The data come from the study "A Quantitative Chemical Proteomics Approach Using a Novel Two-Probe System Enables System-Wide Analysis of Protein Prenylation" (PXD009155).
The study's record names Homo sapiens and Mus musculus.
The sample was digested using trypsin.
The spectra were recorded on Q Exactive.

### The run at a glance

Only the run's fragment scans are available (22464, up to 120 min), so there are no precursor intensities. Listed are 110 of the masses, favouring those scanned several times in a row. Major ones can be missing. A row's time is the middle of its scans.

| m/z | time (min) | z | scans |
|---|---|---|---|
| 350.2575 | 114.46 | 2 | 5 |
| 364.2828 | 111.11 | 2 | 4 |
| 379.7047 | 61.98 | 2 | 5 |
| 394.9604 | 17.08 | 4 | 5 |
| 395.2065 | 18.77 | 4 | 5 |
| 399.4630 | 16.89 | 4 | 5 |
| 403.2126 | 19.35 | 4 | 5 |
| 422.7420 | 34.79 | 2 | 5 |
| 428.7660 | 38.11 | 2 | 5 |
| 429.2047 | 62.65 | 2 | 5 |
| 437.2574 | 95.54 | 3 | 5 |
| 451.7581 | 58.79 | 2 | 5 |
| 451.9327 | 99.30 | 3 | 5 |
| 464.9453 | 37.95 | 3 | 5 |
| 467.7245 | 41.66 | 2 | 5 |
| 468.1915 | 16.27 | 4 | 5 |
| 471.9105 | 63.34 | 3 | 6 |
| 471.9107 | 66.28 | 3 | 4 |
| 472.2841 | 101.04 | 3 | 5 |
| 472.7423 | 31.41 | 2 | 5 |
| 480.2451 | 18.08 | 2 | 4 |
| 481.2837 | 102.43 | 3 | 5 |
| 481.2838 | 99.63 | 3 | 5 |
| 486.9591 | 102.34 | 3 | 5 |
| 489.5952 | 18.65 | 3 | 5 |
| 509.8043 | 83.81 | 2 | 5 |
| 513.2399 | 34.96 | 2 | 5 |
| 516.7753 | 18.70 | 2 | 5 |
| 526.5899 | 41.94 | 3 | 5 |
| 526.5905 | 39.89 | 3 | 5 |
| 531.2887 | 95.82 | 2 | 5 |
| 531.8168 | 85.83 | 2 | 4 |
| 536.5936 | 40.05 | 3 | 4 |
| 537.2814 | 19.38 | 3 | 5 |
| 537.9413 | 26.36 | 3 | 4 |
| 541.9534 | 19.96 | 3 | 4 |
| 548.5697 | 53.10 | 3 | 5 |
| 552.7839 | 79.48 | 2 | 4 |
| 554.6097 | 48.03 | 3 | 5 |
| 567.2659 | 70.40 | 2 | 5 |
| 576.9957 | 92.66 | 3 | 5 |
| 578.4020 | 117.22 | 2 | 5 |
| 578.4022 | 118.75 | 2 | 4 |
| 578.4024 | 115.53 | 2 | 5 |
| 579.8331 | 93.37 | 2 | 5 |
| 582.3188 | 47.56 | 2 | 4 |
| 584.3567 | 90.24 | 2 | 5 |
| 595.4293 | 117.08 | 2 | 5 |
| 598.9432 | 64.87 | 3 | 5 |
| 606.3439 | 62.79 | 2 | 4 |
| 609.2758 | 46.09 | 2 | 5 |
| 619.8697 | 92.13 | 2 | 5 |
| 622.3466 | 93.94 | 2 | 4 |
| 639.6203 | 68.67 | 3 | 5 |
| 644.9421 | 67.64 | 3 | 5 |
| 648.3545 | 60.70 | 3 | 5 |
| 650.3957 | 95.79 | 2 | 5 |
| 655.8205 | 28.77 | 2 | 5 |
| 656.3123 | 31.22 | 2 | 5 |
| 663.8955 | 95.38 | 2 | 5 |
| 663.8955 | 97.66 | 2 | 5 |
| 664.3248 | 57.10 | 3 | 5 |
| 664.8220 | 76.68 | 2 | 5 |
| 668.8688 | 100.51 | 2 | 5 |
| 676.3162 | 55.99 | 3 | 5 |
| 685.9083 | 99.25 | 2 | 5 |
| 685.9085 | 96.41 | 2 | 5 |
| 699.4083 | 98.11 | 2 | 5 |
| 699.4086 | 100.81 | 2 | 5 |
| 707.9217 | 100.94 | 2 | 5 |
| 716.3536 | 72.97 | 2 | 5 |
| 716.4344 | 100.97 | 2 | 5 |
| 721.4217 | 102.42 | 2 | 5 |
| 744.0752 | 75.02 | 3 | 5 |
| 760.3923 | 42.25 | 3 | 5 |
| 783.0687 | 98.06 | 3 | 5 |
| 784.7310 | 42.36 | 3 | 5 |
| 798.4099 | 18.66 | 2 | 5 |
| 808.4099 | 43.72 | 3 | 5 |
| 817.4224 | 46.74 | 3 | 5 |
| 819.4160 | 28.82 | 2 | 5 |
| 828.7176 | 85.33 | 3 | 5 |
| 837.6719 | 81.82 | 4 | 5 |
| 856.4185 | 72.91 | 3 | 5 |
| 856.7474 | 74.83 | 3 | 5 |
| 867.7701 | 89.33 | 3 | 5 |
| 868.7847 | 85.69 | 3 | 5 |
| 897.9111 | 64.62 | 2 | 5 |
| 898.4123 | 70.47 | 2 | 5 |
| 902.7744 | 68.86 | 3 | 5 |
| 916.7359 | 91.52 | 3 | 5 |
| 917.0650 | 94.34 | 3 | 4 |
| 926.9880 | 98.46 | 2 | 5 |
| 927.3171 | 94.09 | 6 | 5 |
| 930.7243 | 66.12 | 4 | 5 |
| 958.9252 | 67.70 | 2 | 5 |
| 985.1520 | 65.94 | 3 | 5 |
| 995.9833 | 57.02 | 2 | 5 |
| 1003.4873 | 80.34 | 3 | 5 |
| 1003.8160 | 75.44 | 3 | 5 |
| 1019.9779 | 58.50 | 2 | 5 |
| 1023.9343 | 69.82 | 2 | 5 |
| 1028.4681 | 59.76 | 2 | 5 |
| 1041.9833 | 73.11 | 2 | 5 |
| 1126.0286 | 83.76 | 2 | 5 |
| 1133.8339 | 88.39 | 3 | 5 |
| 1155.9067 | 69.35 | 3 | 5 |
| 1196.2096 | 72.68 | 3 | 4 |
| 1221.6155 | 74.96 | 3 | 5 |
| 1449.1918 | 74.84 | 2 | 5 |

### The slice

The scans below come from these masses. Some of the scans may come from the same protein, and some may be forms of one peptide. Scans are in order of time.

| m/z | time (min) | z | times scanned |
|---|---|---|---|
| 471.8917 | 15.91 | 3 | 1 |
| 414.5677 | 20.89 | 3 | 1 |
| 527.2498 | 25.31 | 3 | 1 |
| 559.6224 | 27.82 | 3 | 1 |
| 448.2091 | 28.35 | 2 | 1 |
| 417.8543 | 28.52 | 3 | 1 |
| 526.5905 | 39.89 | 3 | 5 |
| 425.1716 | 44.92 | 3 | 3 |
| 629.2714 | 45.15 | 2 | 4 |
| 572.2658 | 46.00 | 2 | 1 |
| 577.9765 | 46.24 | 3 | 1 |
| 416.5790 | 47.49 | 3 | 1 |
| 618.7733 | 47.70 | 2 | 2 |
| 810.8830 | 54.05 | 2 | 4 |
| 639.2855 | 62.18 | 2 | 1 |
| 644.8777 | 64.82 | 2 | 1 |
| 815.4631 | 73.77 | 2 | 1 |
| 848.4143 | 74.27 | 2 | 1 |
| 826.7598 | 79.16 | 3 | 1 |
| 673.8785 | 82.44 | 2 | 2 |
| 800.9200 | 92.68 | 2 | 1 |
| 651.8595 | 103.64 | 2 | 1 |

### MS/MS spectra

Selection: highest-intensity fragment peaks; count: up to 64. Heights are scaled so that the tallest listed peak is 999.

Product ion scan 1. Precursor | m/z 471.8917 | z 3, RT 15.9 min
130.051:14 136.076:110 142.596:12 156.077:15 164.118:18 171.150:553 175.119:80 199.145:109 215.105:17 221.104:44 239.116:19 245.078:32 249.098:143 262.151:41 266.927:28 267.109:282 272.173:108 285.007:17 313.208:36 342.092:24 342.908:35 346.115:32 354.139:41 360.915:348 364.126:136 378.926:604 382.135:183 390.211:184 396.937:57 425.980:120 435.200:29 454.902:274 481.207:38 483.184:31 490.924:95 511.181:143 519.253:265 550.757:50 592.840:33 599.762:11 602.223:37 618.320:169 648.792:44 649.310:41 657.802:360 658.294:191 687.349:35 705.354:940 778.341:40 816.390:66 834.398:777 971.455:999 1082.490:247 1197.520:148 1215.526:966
Match: VVDEHESVEQSR (confidence 99%)
Identified fragments: 171.15 = a(2), 175.12 = y(1), 199.15 = b(2), 215.11 = internal VD, 239.12 = internal EH-CO, 245.08 = internal DE, 249.10 = internal EH-H2O, 262.15 = y(2), 267.11 = internal EH, 354.14 = internal HES, 364.13 = internal DEH-H2O, 382.14 = internal DEH, 390.21 = y(3), 481.21 = internal VDEH, 483.18 = internal EHES, 511.18 = internal DEHE, 519.25 = y(4), 550.76 = y(9)++, 618.32 = y(5), 648.79 = y(11)-H2O++, 657.80 = y(11)++, 687.35 = y(6)-H2O, 705.35 = y(6), 778.34 = b(7)-H2O, 816.39 = y(7)-H2O, 834.40 = y(7), 971.46 = y(8), 1082.49 = y(9)-H2O, 1197.52 = y(10)-H2O, 1215.53 = y(10)

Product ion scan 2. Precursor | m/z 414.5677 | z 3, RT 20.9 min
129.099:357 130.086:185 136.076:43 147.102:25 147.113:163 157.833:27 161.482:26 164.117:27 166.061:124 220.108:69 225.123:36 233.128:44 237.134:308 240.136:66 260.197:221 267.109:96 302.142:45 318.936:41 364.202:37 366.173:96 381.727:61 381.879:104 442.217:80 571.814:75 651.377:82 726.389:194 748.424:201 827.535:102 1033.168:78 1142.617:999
Match: VHEKPYVELK (confidence 99%)
Identified fragments: 130.09 = y(1)-NH3, 136.08 = imm Y, 147.11 = y(1), 237.13 = b(2), 260.20 = y(2), 267.11 = internal HE, 366.17 = b(3), 571.81 = y(9)++, 651.38 = y(5), 748.42 = y(6), 1142.62 = y(9)

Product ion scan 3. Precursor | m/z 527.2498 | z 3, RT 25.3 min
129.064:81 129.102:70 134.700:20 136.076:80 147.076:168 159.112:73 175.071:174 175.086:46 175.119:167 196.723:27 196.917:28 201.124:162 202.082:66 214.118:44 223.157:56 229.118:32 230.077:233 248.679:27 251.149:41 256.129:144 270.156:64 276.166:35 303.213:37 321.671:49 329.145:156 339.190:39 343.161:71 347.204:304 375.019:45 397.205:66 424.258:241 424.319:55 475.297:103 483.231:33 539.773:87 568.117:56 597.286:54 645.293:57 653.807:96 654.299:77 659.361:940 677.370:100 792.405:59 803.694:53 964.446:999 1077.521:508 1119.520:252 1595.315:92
Match: SSVNDIGDDW(ox)KATR (confidence 90%)
Identified fragments: 147.08 = a(2), 175.07 = b(2), 175.12 = y(1), 201.12 = internal DI-CO, 202.08 = internal ND-CO, 214.12 = internal VN, 229.12 = internal DI, 230.08 = internal ND, 256.13 = b(3)-H2O, 276.17 = y(2), 329.15 = internal VND, 339.19 = y(5)++, 343.16 = internal NDI, 347.20 = y(3), 475.30 = y(4), 645.29 = y(11)-NH3++, 653.81 = y(11)++, 659.36 = y(5)-H2O, 677.37 = y(5), 792.41 = y(6), 964.45 = y(8), 1077.52 = y(9)

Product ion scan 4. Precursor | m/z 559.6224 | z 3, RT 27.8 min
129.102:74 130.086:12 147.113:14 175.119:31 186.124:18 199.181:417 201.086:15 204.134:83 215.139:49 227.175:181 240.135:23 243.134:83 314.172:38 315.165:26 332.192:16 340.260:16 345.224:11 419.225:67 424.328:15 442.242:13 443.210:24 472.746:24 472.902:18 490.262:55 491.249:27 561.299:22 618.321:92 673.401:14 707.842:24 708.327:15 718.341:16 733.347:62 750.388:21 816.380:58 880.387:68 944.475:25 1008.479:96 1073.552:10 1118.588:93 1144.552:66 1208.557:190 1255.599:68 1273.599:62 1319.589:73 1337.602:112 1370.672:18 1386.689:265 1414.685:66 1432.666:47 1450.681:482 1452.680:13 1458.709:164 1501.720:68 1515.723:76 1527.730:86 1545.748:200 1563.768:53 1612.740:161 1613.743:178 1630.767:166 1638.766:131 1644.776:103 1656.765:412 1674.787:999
Match: IILEAEKM(ox)DGAASQGK (confidence 99%)
Identified fragments: 129.10 = y(1)-H2O, 130.09 = y(1)-NH3, 147.11 = y(1), 186.12 = y(2)-H2O, 199.18 = a(2), 204.13 = y(2), 227.18 = b(2), 314.17 = internal LEA, 315.17 = y(3)-NH3, 332.19 = y(3), 340.26 = b(3), 419.23 = y(4), 443.21 = internal LEAE, 490.26 = y(5), 561.30 = y(6), 618.32 = y(7), 733.35 = y(8), 816.38 = y(9)-CH4SO, 880.39 = y(9), 944.48 = y(10)-CH4SO, 1008.48 = y(10), 1144.55 = y(12)-CH4SO, 1208.56 = y(12), 1273.60 = y(13)-CH4SO, 1319.59 = y(13)-H2O, 1337.60 = y(13), 1386.69 = y(14)-CH4SO, 1432.67 = y(14)-H2O, 1450.68 = y(14), 1545.75 = y(15)-H2O, 1563.77 = y(15)

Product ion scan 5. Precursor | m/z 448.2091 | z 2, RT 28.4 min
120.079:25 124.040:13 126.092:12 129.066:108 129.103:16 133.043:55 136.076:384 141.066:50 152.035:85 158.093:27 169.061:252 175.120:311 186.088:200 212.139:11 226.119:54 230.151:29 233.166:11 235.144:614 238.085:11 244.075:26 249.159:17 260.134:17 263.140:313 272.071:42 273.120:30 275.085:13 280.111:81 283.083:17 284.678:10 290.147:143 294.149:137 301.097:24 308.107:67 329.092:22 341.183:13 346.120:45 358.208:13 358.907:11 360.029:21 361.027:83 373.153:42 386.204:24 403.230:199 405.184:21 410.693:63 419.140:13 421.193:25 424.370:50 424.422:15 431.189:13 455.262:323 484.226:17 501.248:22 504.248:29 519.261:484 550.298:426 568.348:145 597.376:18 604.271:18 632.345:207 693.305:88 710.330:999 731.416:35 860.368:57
Match: GQC(cam)FIDR (confidence 99%)
Identified fragments: 120.08 = imm F, 133.04 = imm C(cam), 158.09 = a(2), 169.06 = b(2)-NH3, 175.12 = y(1), 186.09 = b(2), 273.12 = y(2)-NH3, 280.11 = internal C(cam)F-CO, 290.15 = y(2), 308.11 = internal C(cam)F, 329.09 = b(3)-NH3, 346.12 = b(3), 386.20 = y(3)-NH3, 403.23 = y(3), 410.69 = y(6)-H2O++, 421.19 = internal C(cam)FI, 550.30 = y(4), 693.31 = y(5)-NH3, 710.33 = y(5)

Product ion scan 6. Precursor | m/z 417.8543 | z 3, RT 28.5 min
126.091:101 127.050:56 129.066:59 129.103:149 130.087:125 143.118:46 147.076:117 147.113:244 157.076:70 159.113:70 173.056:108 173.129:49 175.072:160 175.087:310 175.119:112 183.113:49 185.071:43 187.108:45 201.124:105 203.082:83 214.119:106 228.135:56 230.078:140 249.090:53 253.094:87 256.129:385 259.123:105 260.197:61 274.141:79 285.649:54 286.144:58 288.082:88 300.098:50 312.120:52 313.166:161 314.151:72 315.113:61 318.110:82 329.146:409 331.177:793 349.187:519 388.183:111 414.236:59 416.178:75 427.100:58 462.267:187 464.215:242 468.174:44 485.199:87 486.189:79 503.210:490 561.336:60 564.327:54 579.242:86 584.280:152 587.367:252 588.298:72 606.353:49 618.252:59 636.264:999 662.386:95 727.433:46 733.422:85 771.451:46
Relative to scan 3, this peptide measures about 328.19 Da lighter. Shared peaks include scan 3's b(2). Moved by the same mass: scan 3's y(4) to 147.11 (y(1) here), y(5) to 349.19 (y(2) here), y(6) to 464.22 (y(3) here), y(8) to 636.26 (y(5) here).
Match: SSVNDIGDDW(ox)K (confidence 90%)
Identified fragments: 129.10 = y(1)-H2O, 130.09 = y(1)-NH3, 147.08 = a(2), 147.11 = y(1), 159.11 = internal SV-CO, 173.06 = internal GD, 175.07 = b(2), 187.11 = internal SV, 214.12 = internal VN, 230.08 = internal ND, 256.13 = b(3)-H2O, 274.14 = b(3), 288.08 = internal GDD, 318.11 = internal DW(ox), 329.15 = internal VND, 331.18 = y(2)-H2O, 349.19 = y(2), 388.18 = b(4), 416.18 = internal SVND, 464.22 = y(3), 485.20 = b(5)-H2O, 503.21 = b(5), 579.24 = y(4), 618.25 = y(5)-H2O, 636.26 = y(5)

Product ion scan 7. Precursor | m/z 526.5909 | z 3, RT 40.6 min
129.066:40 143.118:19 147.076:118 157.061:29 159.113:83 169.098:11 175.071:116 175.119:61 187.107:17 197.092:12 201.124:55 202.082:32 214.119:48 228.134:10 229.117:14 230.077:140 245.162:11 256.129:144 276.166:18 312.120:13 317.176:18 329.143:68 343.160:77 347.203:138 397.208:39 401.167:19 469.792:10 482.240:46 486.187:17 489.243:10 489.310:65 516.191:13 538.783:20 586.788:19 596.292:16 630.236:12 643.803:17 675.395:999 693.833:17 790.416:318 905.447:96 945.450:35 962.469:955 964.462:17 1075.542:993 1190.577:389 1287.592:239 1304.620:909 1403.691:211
Against scan 3, the neutral mass is about 1.98 Da lighter. The peaks in common include that scan's b(2), y(1), y(2) and y(3). Shifted by that mass: scan 3's y(5) to 675.40, y(6) to 790.42, y(8) to 962.47, y(9) to 1075.54.
Match: SSVNDIGDDWK(me)ATR (confidence 90%)
Identified fragments: 147.08 = a(2), 157.06 = b(2)-H2O, 159.11 = internal SV-CO, 169.10 = internal SV-H2O, 175.07 = b(2), 175.12 = y(1), 187.11 = internal SV, 201.12 = internal DI-CO, 202.08 = internal ND-CO, 214.12 = internal VN, 229.12 = internal DI, 230.08 = internal ND, 245.16 = y(4)++, 256.13 = b(3)-H2O, 276.17 = y(2), 329.14 = internal VND, 343.16 = internal NDI, 347.20 = y(3), 401.17 = internal DIGD, 486.19 = b(5)-NH3, 489.31 = y(4), 586.79 = y(10)-H2O++, 643.80 = y(11)-H2O++, 675.40 = y(5), 693.83 = y(12)-NH3++, 790.42 = y(6), 905.45 = y(7), 945.45 = y(8)-NH3, 962.47 = y(8), 1075.54 = y(9), 1190.58 = y(10), 1287.59 = y(11)-NH3, 1304.62 = y(11), 1403.69 = y(12)

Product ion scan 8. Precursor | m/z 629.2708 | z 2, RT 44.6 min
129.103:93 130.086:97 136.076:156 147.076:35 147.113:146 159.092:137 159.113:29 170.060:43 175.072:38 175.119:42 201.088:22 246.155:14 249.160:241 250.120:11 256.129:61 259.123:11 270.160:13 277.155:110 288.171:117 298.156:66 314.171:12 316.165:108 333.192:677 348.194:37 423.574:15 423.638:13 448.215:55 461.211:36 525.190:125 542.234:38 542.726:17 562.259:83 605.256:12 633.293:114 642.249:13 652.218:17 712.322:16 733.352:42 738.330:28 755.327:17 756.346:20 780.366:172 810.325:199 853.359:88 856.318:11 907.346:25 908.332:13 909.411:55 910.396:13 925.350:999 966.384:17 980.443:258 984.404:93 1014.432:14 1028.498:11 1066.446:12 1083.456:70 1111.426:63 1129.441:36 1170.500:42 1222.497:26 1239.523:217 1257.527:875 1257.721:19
Relative to scan 7, this peptide measures about 320.22 Da lighter. Recurring here: scan 7's b(2). Shifted by that mass: scan 7's y(11) to 984.40 (y(8) here), y(12) to 1083.46 (y(9) here).
Match: SSVNDIGDDWK + a sodium ion in place of a proton (+21.982 Da) (site open) (confidence 90%)
Identified fragments: 129.10 = y(1)-H2O, 130.09 = y(1)-NH3, 147.08 = a(2), 147.11 = y(1), 159.09 = imm W, 175.07 = b(2), 256.13 = b(3)-H2O, 316.17 = y(2)-NH3, 333.19 = y(2), 448.22 = y(3), 525.19 = b(5), 542.23 = y(9)++, 733.35 = y(6), 810.33 = b(8), 907.35 = b(9)-H2O, 908.33 = b(9)-NH3, 925.35 = b(9), 966.38 = y(8)-H2O, 984.40 = y(8), 1066.45 = y(9)-NH3, 1083.46 = y(9), 1111.43 = b(10), 1170.50 = y(10), 1257.53 = precursor

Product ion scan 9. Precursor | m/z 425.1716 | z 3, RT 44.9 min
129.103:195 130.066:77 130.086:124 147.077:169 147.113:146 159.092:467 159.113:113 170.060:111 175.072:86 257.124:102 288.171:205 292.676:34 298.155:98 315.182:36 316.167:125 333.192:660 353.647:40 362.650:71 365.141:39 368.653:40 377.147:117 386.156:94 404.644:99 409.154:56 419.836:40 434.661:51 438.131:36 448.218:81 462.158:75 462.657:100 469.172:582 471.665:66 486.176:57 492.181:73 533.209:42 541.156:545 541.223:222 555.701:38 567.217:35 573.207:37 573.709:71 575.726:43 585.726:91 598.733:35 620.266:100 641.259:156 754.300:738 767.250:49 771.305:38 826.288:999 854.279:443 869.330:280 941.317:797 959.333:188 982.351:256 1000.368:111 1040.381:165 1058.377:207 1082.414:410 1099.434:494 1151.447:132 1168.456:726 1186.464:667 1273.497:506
Relative to scan 8, this peptide measures about 15.97 Da heavier. Shared peaks include scan 8's b(2), y(1), y(2) and y(3). Moved by the same mass: scan 8's b(8) to 826.29, b(9) to 941.32, y(8) to 1000.37, y(9) to 1099.43, y(10) to 1186.46.
Match: SSVNDIGDDWK and a calcium ion in place of two protons (+37.947 Da), position not fixed by the fragments (confidence 90%)
Identified fragments: 129.10 = y(1)-H2O, 130.09 = y(1)-NH3, 147.08 = a(2), 147.11 = y(1), 159.09 = imm W, 175.07 = b(2), 315.18 = y(2)-H2O, 316.17 = y(2)-NH3, 333.19 = y(2), 377.15 = y(6)-H2O++, 386.16 = y(6)++, 434.66 = y(7)-H2O++, 448.22 = y(3), 486.18 = b(5)-NH3, 492.18 = y(8)-NH3++, 541.22 = y(9)-H2O++, 771.31 = y(6), 826.29 = b(8), 941.32 = b(9), 982.35 = y(8)-H2O, 1000.37 = y(8), 1082.41 = y(9)-NH3, 1099.43 = y(9), 1168.46 = y(10)-H2O, 1186.46 = y(10), 1273.50 = precursor

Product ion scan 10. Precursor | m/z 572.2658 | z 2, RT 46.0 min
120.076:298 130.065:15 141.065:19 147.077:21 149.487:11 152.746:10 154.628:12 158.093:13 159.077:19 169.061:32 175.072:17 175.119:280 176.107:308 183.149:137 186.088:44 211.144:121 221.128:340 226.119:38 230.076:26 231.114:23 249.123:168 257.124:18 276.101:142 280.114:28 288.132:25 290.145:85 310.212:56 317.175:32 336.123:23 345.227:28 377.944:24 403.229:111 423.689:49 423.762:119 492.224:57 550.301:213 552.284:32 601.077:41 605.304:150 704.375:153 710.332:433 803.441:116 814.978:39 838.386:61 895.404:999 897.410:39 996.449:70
Against scan 5, the neutral mass is about 248.11 Da heavier. Shared peaks include scan 5's y(1), y(2), y(3), y(4) and y(5).
Match: FTGQC(cam)FIDR (confidence 99%)
Identified fragments: 141.07 = internal TG-H2O, 158.09 = y(1)-NH3, 159.08 = internal TG, 175.12 = y(1), 186.09 = internal GQ, 221.13 = a(2), 231.11 = b(2)-H2O, 249.12 = b(2), 288.13 = b(3)-H2O, 290.15 = y(2), 403.23 = y(3), 550.30 = y(4), 710.33 = y(5), 838.39 = y(6), 895.40 = y(7), 996.45 = y(8)

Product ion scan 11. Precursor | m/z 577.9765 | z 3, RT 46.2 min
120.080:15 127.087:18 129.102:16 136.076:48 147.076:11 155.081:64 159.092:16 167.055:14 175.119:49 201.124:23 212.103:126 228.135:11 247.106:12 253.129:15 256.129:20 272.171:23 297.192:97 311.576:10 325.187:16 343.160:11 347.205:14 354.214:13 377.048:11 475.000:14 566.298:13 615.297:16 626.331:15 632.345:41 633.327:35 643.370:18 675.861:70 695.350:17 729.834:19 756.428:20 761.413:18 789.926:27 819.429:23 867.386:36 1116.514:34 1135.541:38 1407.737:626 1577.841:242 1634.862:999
Match: PGGLGSSSLYGLGASRPR (confidence 99%)
Identified fragments: 127.09 = a(2), 136.08 = imm Y, 155.08 = b(2), 175.12 = y(1), 201.12 = internal SL, 212.10 = b(3), 228.14 = internal GGL, 272.17 = y(2), 297.19 = a(4), 325.19 = b(4), 626.33 = y(6)-NH3, 632.35 = y(12)++, 643.37 = y(6), 675.86 = y(13)++, 1407.74 = y(14), 1577.84 = y(16), 1634.86 = y(17)

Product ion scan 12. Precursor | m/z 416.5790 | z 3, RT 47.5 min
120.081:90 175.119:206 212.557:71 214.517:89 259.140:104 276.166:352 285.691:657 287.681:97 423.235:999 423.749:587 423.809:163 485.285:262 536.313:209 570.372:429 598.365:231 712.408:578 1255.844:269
Match: ATRVGINIFTR (confidence 99%)
Identified fragments: 120.08 = imm F, 175.12 = y(1), 259.14 = y(2)-NH3, 276.17 = y(2), 423.24 = y(3), 485.29 = b(5), 536.31 = y(4), 570.37 = a(6), 598.37 = b(6), 712.41 = b(7)

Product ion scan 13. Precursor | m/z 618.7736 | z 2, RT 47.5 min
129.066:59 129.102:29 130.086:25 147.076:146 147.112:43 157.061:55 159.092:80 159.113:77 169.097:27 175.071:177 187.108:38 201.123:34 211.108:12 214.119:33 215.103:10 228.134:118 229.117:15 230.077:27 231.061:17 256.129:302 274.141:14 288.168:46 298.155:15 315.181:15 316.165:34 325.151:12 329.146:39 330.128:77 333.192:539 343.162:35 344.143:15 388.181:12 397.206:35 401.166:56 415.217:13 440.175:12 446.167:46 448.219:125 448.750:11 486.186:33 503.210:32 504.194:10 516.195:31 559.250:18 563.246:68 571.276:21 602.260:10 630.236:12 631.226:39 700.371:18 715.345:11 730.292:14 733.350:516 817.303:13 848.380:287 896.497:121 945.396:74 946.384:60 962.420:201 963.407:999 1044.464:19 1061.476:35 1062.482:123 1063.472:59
Relative to scan 6, the neutral mass is about 15.01 Da lighter. Shared peaks include that scan's b(2), b(3) and y(1).
Match: SSVN(deam)DIGDDWK (confidence 99%)
Identified fragments: 129.10 = y(1)-H2O, 130.09 = y(1)-NH3, 147.08 = a(2), 147.11 = y(1), 157.06 = b(2)-H2O, 159.09 = imm W, 159.11 = internal SV-CO, 169.10 = internal SV-H2O, 175.07 = b(2), 187.11 = internal SV, 201.12 = internal DI-CO, 215.10 = internal VN(deam), 229.12 = internal DI, 231.06 = internal N(deam)D, 256.13 = b(3)-H2O, 274.14 = b(3), 315.18 = y(2)-H2O, 316.17 = y(2)-NH3, 330.13 = internal VN(deam)D, 333.19 = y(2), 344.14 = internal N(deam)DI, 401.17 = internal N(deam)DIG, 448.22 = y(3), 486.19 = b(5)-H2O, 504.19 = b(5), 563.25 = y(4), 602.26 = y(5)-H2O, 715.35 = y(6)-H2O, 733.35 = y(6), 848.38 = y(7), 945.40 = y(8)-H2O, 946.38 = y(8)-NH3, 963.41 = y(8), 1044.46 = y(9)-H2O, 1062.48 = y(9)

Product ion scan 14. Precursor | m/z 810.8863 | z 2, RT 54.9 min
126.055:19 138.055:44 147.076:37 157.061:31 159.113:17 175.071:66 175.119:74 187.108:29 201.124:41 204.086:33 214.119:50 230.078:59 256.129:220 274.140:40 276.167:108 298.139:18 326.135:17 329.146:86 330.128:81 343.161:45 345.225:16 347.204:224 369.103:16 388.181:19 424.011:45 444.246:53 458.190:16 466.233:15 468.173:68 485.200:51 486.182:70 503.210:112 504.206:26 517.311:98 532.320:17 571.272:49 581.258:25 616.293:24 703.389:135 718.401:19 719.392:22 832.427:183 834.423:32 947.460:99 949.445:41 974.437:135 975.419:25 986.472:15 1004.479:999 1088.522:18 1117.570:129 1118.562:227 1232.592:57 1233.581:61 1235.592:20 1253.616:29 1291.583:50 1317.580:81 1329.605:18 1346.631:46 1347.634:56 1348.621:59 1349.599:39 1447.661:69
Compared with scan 3, the neutral mass is about 41.03 Da heavier. Recurring here: that scan's b(2), y(1), y(2) and y(3). Moved by the same mass: scan 3's y(5) to 718.40, y(9) to 1118.56.
Match: SSVNDIGDDWK(cam)ATR (confidence 75%) / none of these (confidence 25%)
Identified fragments: 147.08 = a(2), 157.06 = b(2)-H2O, 175.07 = b(2), 175.12 = y(1), 256.13 = b(3)-H2O, 274.14 = b(3), 276.17 = y(2), 329.15 = internal VND, 343.16 = internal NDI, 347.20 = y(3), 388.18 = b(4), 485.20 = b(5)-H2O, 486.18 = b(5)-NH3, 503.21 = b(5), 532.32 = y(4), 616.29 = b(6), 718.40 = y(5), 1118.56 = y(9), 1233.58 = y(10), 1329.61 = y(11)-H2O, 1347.63 = y(11)

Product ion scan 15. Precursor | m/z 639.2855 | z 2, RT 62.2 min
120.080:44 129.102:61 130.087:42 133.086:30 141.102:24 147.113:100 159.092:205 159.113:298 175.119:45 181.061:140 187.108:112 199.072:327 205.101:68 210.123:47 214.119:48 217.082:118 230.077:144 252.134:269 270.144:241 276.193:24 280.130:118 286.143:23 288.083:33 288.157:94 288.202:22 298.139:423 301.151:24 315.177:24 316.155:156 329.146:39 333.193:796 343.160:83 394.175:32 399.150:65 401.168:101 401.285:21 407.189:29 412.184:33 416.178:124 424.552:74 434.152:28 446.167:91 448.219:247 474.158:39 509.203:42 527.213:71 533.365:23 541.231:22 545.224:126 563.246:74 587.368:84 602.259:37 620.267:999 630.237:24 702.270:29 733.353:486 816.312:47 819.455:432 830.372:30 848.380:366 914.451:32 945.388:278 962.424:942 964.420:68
Relative to scan 9, the neutral mass is about 4.06 Da heavier. Recurring here: that scan's y(1), y(2) and y(3). Shifted by that mass: scan 9's b(9) to 945.39.
Match: (ac)-SSVNDIGDDWK (confidence 90%)
Identified fragments: 129.10 = y(1)-H2O, 130.09 = y(1)-NH3, 147.11 = y(1), 159.09 = imm W, 159.11 = internal SV-CO, 187.11 = internal SV, 199.07 = b(2)-H2O, 214.12 = internal VN, 217.08 = b(2), 230.08 = internal ND, 286.14 = internal DIG, 288.08 = internal GDD, 288.16 = a(3), 298.14 = b(3)-H2O, 301.15 = internal SVN, 329.15 = internal VND, 333.19 = y(2), 343.16 = internal NDI, 401.17 = internal DIGD, 412.18 = b(4)-H2O, 416.18 = y(7)-NH3++, 448.22 = y(3), 527.21 = b(5)-H2O, 545.22 = b(5), 563.25 = y(4), 602.26 = y(5)-H2O, 620.27 = y(5), 733.35 = y(6), 830.37 = y(7)-H2O, 848.38 = y(7), 945.39 = b(9), 962.42 = y(8)

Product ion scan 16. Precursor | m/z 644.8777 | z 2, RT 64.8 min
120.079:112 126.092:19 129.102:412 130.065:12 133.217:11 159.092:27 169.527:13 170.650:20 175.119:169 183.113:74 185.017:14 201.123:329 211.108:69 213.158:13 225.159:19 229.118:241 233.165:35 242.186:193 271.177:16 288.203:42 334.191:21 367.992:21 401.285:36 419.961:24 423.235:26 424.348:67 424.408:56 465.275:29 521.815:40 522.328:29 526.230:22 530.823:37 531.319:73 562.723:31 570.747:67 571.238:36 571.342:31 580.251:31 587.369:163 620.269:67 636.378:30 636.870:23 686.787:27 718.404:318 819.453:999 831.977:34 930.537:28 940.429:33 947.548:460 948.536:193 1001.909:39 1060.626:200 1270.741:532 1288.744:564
Match: EVLKTMWLLR (confidence 99%)
Identified fragments: 159.09 = imm W, 175.12 = y(1), 201.12 = a(2), 211.11 = b(2)-H2O, 213.16 = internal VL, 229.12 = b(2), 242.19 = internal LK, 271.18 = y(2)-NH3, 288.20 = y(2), 401.29 = y(3), 465.28 = y(7)-H2O++, 521.82 = y(8)-H2O++, 530.82 = y(8)++, 571.34 = b(5), 587.37 = y(4), 718.40 = y(5), 819.45 = y(6), 947.55 = y(7), 1060.63 = y(8), 1288.74 = precursor

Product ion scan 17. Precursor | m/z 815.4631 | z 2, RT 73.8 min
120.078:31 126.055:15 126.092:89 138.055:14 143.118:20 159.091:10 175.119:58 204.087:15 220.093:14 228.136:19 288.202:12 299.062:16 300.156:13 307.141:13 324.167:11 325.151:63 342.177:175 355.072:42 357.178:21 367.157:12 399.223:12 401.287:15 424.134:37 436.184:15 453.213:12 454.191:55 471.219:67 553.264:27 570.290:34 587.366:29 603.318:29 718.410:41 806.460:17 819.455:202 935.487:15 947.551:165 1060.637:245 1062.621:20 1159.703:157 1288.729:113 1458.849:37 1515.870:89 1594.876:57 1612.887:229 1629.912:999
Against scan 16, this peptide measures about 341.17 Da heavier. The peaks in common include that scan's y(1), y(2), y(3), y(4), y(5), y(6), y(7) and y(8). Moved by the same mass: scan 16's b(2) to 570.29 (b(5) here).
Match: NGK(ac)EVLKTMWLLR (confidence 90%)
Identified fragments: 126.09 = imm K(ac)-NH3, 143.12 = imm K(ac), 159.09 = imm W, 175.12 = y(1), 228.14 = internal GK(ac), 288.20 = y(2), 300.16 = internal K(ac)E, 324.17 = b(3)-H2O, 325.15 = b(3)-NH3, 342.18 = b(3), 357.18 = internal GK(ac)E, 399.22 = internal K(ac)EV, 401.29 = y(3), 453.21 = b(4)-H2O, 454.19 = b(4)-NH3, 471.22 = b(4), 553.26 = b(5)-NH3, 570.29 = b(5), 587.37 = y(4), 718.41 = y(5), 806.46 = precursor-H2O++, 819.46 = y(6), 947.55 = y(7), 1060.64 = y(8), 1159.70 = y(9), 1458.85 = y(11), 1515.87 = y(12), 1629.91 = precursor

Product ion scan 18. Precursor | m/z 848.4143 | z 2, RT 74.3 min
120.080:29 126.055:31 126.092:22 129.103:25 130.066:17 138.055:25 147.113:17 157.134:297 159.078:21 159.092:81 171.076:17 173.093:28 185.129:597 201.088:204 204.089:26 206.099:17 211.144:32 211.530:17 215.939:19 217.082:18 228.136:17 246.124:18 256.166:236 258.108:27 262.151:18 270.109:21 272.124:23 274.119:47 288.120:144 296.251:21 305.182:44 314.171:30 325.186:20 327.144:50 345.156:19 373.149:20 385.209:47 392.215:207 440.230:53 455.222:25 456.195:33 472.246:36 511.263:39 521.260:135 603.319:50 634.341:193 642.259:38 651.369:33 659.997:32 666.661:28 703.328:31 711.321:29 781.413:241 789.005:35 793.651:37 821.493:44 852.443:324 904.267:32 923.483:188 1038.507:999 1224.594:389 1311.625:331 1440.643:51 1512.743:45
Match: ALAESWN(deam)AAFLESSAK (confidence 99%)
Identified fragments: 120.08 = imm F, 129.10 = y(1)-H2O, 147.11 = y(1), 157.13 = a(2), 159.08 = internal SA, 159.09 = imm W, 173.09 = internal AE-CO, 185.13 = b(2), 201.09 = internal AE, 217.08 = internal ES, 246.12 = internal SW-CO, 256.17 = b(3), 258.11 = internal N(deam)AA, 270.11 = internal AES-H2O, 274.12 = internal SW, 288.12 = internal AES, 305.18 = y(3), 314.17 = internal LAE, 373.15 = internal WN(deam)A, 385.21 = b(4), 392.22 = y(4), 472.25 = b(5), 521.26 = y(5), 634.34 = y(6), 781.41 = y(7), 852.44 = y(8), 923.48 = y(9), 1038.51 = y(10), 1224.59 = y(11), 1311.63 = y(12)

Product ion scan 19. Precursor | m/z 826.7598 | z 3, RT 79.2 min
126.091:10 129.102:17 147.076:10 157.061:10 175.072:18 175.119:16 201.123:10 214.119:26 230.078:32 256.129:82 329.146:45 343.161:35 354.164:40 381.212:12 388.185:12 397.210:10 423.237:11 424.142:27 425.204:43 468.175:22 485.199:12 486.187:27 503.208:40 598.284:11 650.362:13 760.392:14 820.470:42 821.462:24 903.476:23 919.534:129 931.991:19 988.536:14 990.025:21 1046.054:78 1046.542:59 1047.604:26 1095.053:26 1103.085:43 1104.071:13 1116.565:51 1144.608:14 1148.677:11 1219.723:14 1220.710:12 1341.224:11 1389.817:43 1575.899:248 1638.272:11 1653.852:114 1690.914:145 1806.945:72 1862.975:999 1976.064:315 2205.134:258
Compared with scan 7, the neutral mass is about 900.51 Da heavier. Shared peaks include that scan's b(2) and y(1). Shifted by that mass: that scan's y(4) to 1389.82 (y(12) here), y(5) to 1575.90 (y(13) here), y(6) to 1690.91 (y(14) here), y(8) to 1862.98 (y(16) here), y(9) to 1976.06 (y(17) here).
Match: SSVNDIGDDWK(me)ATRVGINIFTR (confidence 55%) / SSVNDIGDDWKATR(me)VGINIFTR (confidence 30%) / none of these (confidence 15%)
These differ only in where the modification sits.
Identified fragments (top candidate): 147.08 = a(2), 157.06 = b(2)-H2O, 175.07 = b(2), 175.12 = y(1), 214.12 = internal VN, 230.08 = internal ND, 256.13 = b(3)-H2O, 329.15 = internal VND, 343.16 = internal NDI, 388.19 = b(4), 423.24 = y(3), 485.20 = b(5)-H2O, 486.19 = b(5)-NH3, 503.21 = b(5), 598.28 = b(6)-H2O, 650.36 = y(5), 820.47 = y(7), 903.48 = y(15)++, 919.53 = y(8), 931.99 = y(16)++, 988.54 = y(17)++, 1046.05 = y(18)++, 1103.09 = y(19)++, 1389.82 = y(12), 1575.90 = y(13), 1690.91 = y(14), 1862.98 = y(16), 1976.06 = y(17), 2205.13 = y(19)

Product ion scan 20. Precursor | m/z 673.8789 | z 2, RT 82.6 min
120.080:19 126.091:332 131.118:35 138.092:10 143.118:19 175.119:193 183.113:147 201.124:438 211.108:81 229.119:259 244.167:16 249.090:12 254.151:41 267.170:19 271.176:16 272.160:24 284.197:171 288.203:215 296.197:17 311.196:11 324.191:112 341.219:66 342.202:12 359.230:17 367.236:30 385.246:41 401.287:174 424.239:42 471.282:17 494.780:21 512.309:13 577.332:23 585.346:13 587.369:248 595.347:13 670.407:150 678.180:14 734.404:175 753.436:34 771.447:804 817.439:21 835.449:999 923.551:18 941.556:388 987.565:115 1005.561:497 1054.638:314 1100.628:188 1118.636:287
Compared with scan 16, this peptide measures about 58.00 Da heavier. Shared peaks include that scan's b(2), y(1), y(2), y(3) and y(4). Shifted by that mass: scan 16's y(7) to 1005.56, y(8) to 1118.64.
Match: EVLK(ac)TM(ox)WLLR (confidence 90%)
Identified fragments: 126.09 = imm K(ac)-NH3, 143.12 = imm K(ac), 175.12 = y(1), 201.12 = a(2), 211.11 = b(2)-H2O, 229.12 = b(2), 244.17 = internal K(ac)T-CO, 249.09 = internal TM(ox), 254.15 = internal K(ac)T-H2O, 271.18 = y(2)-NH3, 272.16 = internal K(ac)T, 284.20 = internal LK(ac), 288.20 = y(2), 324.19 = b(3)-H2O, 342.20 = b(3), 367.24 = internal LK(ac)T-H2O, 385.25 = internal LK(ac)T, 401.29 = y(3), 512.31 = b(4), 587.37 = y(4), 595.35 = b(5)-H2O, 670.41 = y(5)-CH4SO, 734.40 = y(5), 771.45 = y(6)-CH4SO, 817.44 = y(6)-H2O, 835.45 = y(6), 941.56 = y(7)-CH4SO, 1005.56 = y(7), 1054.64 = y(8)-CH4SO, 1100.63 = y(8)-H2O, 1118.64 = y(8)

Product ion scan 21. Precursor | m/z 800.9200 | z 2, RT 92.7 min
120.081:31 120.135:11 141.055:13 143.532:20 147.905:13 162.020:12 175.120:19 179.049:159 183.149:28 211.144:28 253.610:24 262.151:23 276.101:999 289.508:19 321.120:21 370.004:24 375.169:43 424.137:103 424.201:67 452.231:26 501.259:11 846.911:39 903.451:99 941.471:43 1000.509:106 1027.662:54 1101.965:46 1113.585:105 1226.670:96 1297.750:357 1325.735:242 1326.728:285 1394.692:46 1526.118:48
Match: NRPSLFGMPLIVPC(cam) (confidence 90%)
Identified fragments: 120.08 = imm F, 179.05 = y(1), 183.15 = internal PL-CO, 211.14 = internal PL, 276.10 = y(2), 375.17 = y(3), 452.23 = b(8)++, 903.45 = b(8), 1000.51 = b(9), 1113.59 = b(10), 1226.67 = b(11), 1297.75 = a(12), 1325.74 = b(12), 1326.73 = b(12) isotope

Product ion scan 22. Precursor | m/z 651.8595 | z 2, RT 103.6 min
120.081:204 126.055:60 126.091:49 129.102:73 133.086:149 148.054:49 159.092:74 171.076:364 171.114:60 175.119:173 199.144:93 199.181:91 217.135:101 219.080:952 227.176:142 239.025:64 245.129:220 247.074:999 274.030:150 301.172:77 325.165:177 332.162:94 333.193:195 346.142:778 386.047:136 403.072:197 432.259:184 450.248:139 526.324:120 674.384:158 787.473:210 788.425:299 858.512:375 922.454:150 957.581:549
Match: DMVVALLEVWK (confidence 99%)
Identified fragments: 129.10 = y(1)-H2O, 159.09 = imm W, 171.11 = internal VA, 199.14 = internal VV, 199.18 = internal LL-CO, 219.08 = a(2), 227.18 = internal LL, 247.07 = b(2), 333.19 = y(2), 346.14 = b(3), 432.26 = y(3), 674.38 = y(5), 787.47 = y(6), 858.51 = y(7), 957.58 = y(8)

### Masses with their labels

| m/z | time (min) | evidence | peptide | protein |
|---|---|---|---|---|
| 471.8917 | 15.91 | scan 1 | VVDEHESVEQSR | USP32 |
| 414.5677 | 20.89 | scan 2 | VHEKPYVELK | USP32 (or a close relative) |
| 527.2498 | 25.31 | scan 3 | SSVNDIGDDW(ox)KATR | AVD of Gallus gallus, a contaminant |
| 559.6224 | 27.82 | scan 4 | IILEAEKM(ox)DGAASQGK | RHEB |
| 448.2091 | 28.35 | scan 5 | GQC(cam)FIDR | AVD of Gallus gallus, a contaminant |
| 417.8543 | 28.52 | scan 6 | SSVNDIGDDW(ox)K | AVD of Gallus gallus, a contaminant |
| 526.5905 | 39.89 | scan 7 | SSVNDIGDDWK(me)ATR | AVD of Gallus gallus, a contaminant |
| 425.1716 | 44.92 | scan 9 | SSVNDIGDDWK with a calcium ion in place of two protons (+37.947 Da); the site is not settled | AVD of Gallus gallus, a contaminant |
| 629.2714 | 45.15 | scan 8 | SSVNDIGDDWK plus a sodium ion in place of a proton (+21.982 Da), site not determined | AVD of Gallus gallus, a contaminant |
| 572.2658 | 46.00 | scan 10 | FTGQC(cam)FIDR | AVD of Gallus gallus, a contaminant |
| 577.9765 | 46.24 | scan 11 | PGGLGSSSLYGLGASRPR | KRT7 (or a close relative) |
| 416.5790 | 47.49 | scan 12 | ATRVGINIFTR | AVD of Gallus gallus, a contaminant |
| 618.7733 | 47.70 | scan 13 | SSVN(deam)DIGDDWK | AVD of Gallus gallus, a contaminant |
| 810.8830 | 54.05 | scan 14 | SSVNDIGDDWK(cam)ATR (uncertain) | AVD of Gallus gallus, a contaminant, if the peptide is right |
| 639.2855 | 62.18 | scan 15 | (ac)-SSVNDIGDDWK | AVD of Gallus gallus, a contaminant |
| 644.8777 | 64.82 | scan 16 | EVLKTMWLLR | AVD of Gallus gallus, a contaminant |
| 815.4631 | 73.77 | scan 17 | NGK(ac)EVLKTMWLLR | AVD of Gallus gallus, a contaminant |
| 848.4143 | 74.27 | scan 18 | ALAESWN(deam)AAFLESSAK | RHEB |
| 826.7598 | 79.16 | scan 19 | SSVNDIGDDWK(me)ATRVGINIFTR (site uncertain) | AVD of Gallus gallus, a contaminant |
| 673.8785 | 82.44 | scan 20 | EVLK(ac)TM(ox)WLLR | AVD of Gallus gallus, a contaminant |
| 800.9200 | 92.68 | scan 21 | NRPSLFGMPLIVPC(cam) | USP32 (or a close relative) |
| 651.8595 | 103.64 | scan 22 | DMVVALLEVWK | USP32 |

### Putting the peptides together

- Scans 1, 2, 21 and 22: 4 peptides of Ubiquitin carboxyl-terminal hydrolase 32 (USP32, Q8NFA0). These scans cover residues 291-301, 844-853, 1096-1109 and 1215-1226 of its 1604 residues. 2 of the peptides could also come from a close relative.
- Scans 3, 5, 6, 7, 8, 9, 10, 12, 13, 15, 16, 17, 19 and 20: 8 peptides of Avidin (AVD, P02701, Gallus gallus), a common contaminant. These scans cover residues 103-146 of its 152 residues. Scan 14 may belong here too.
- Scans 4 and 18: 2 peptides of GTP-binding protein Rheb (RHEB, Q15382). These scans cover residues 136-151 and 163-178 of its 184 residues.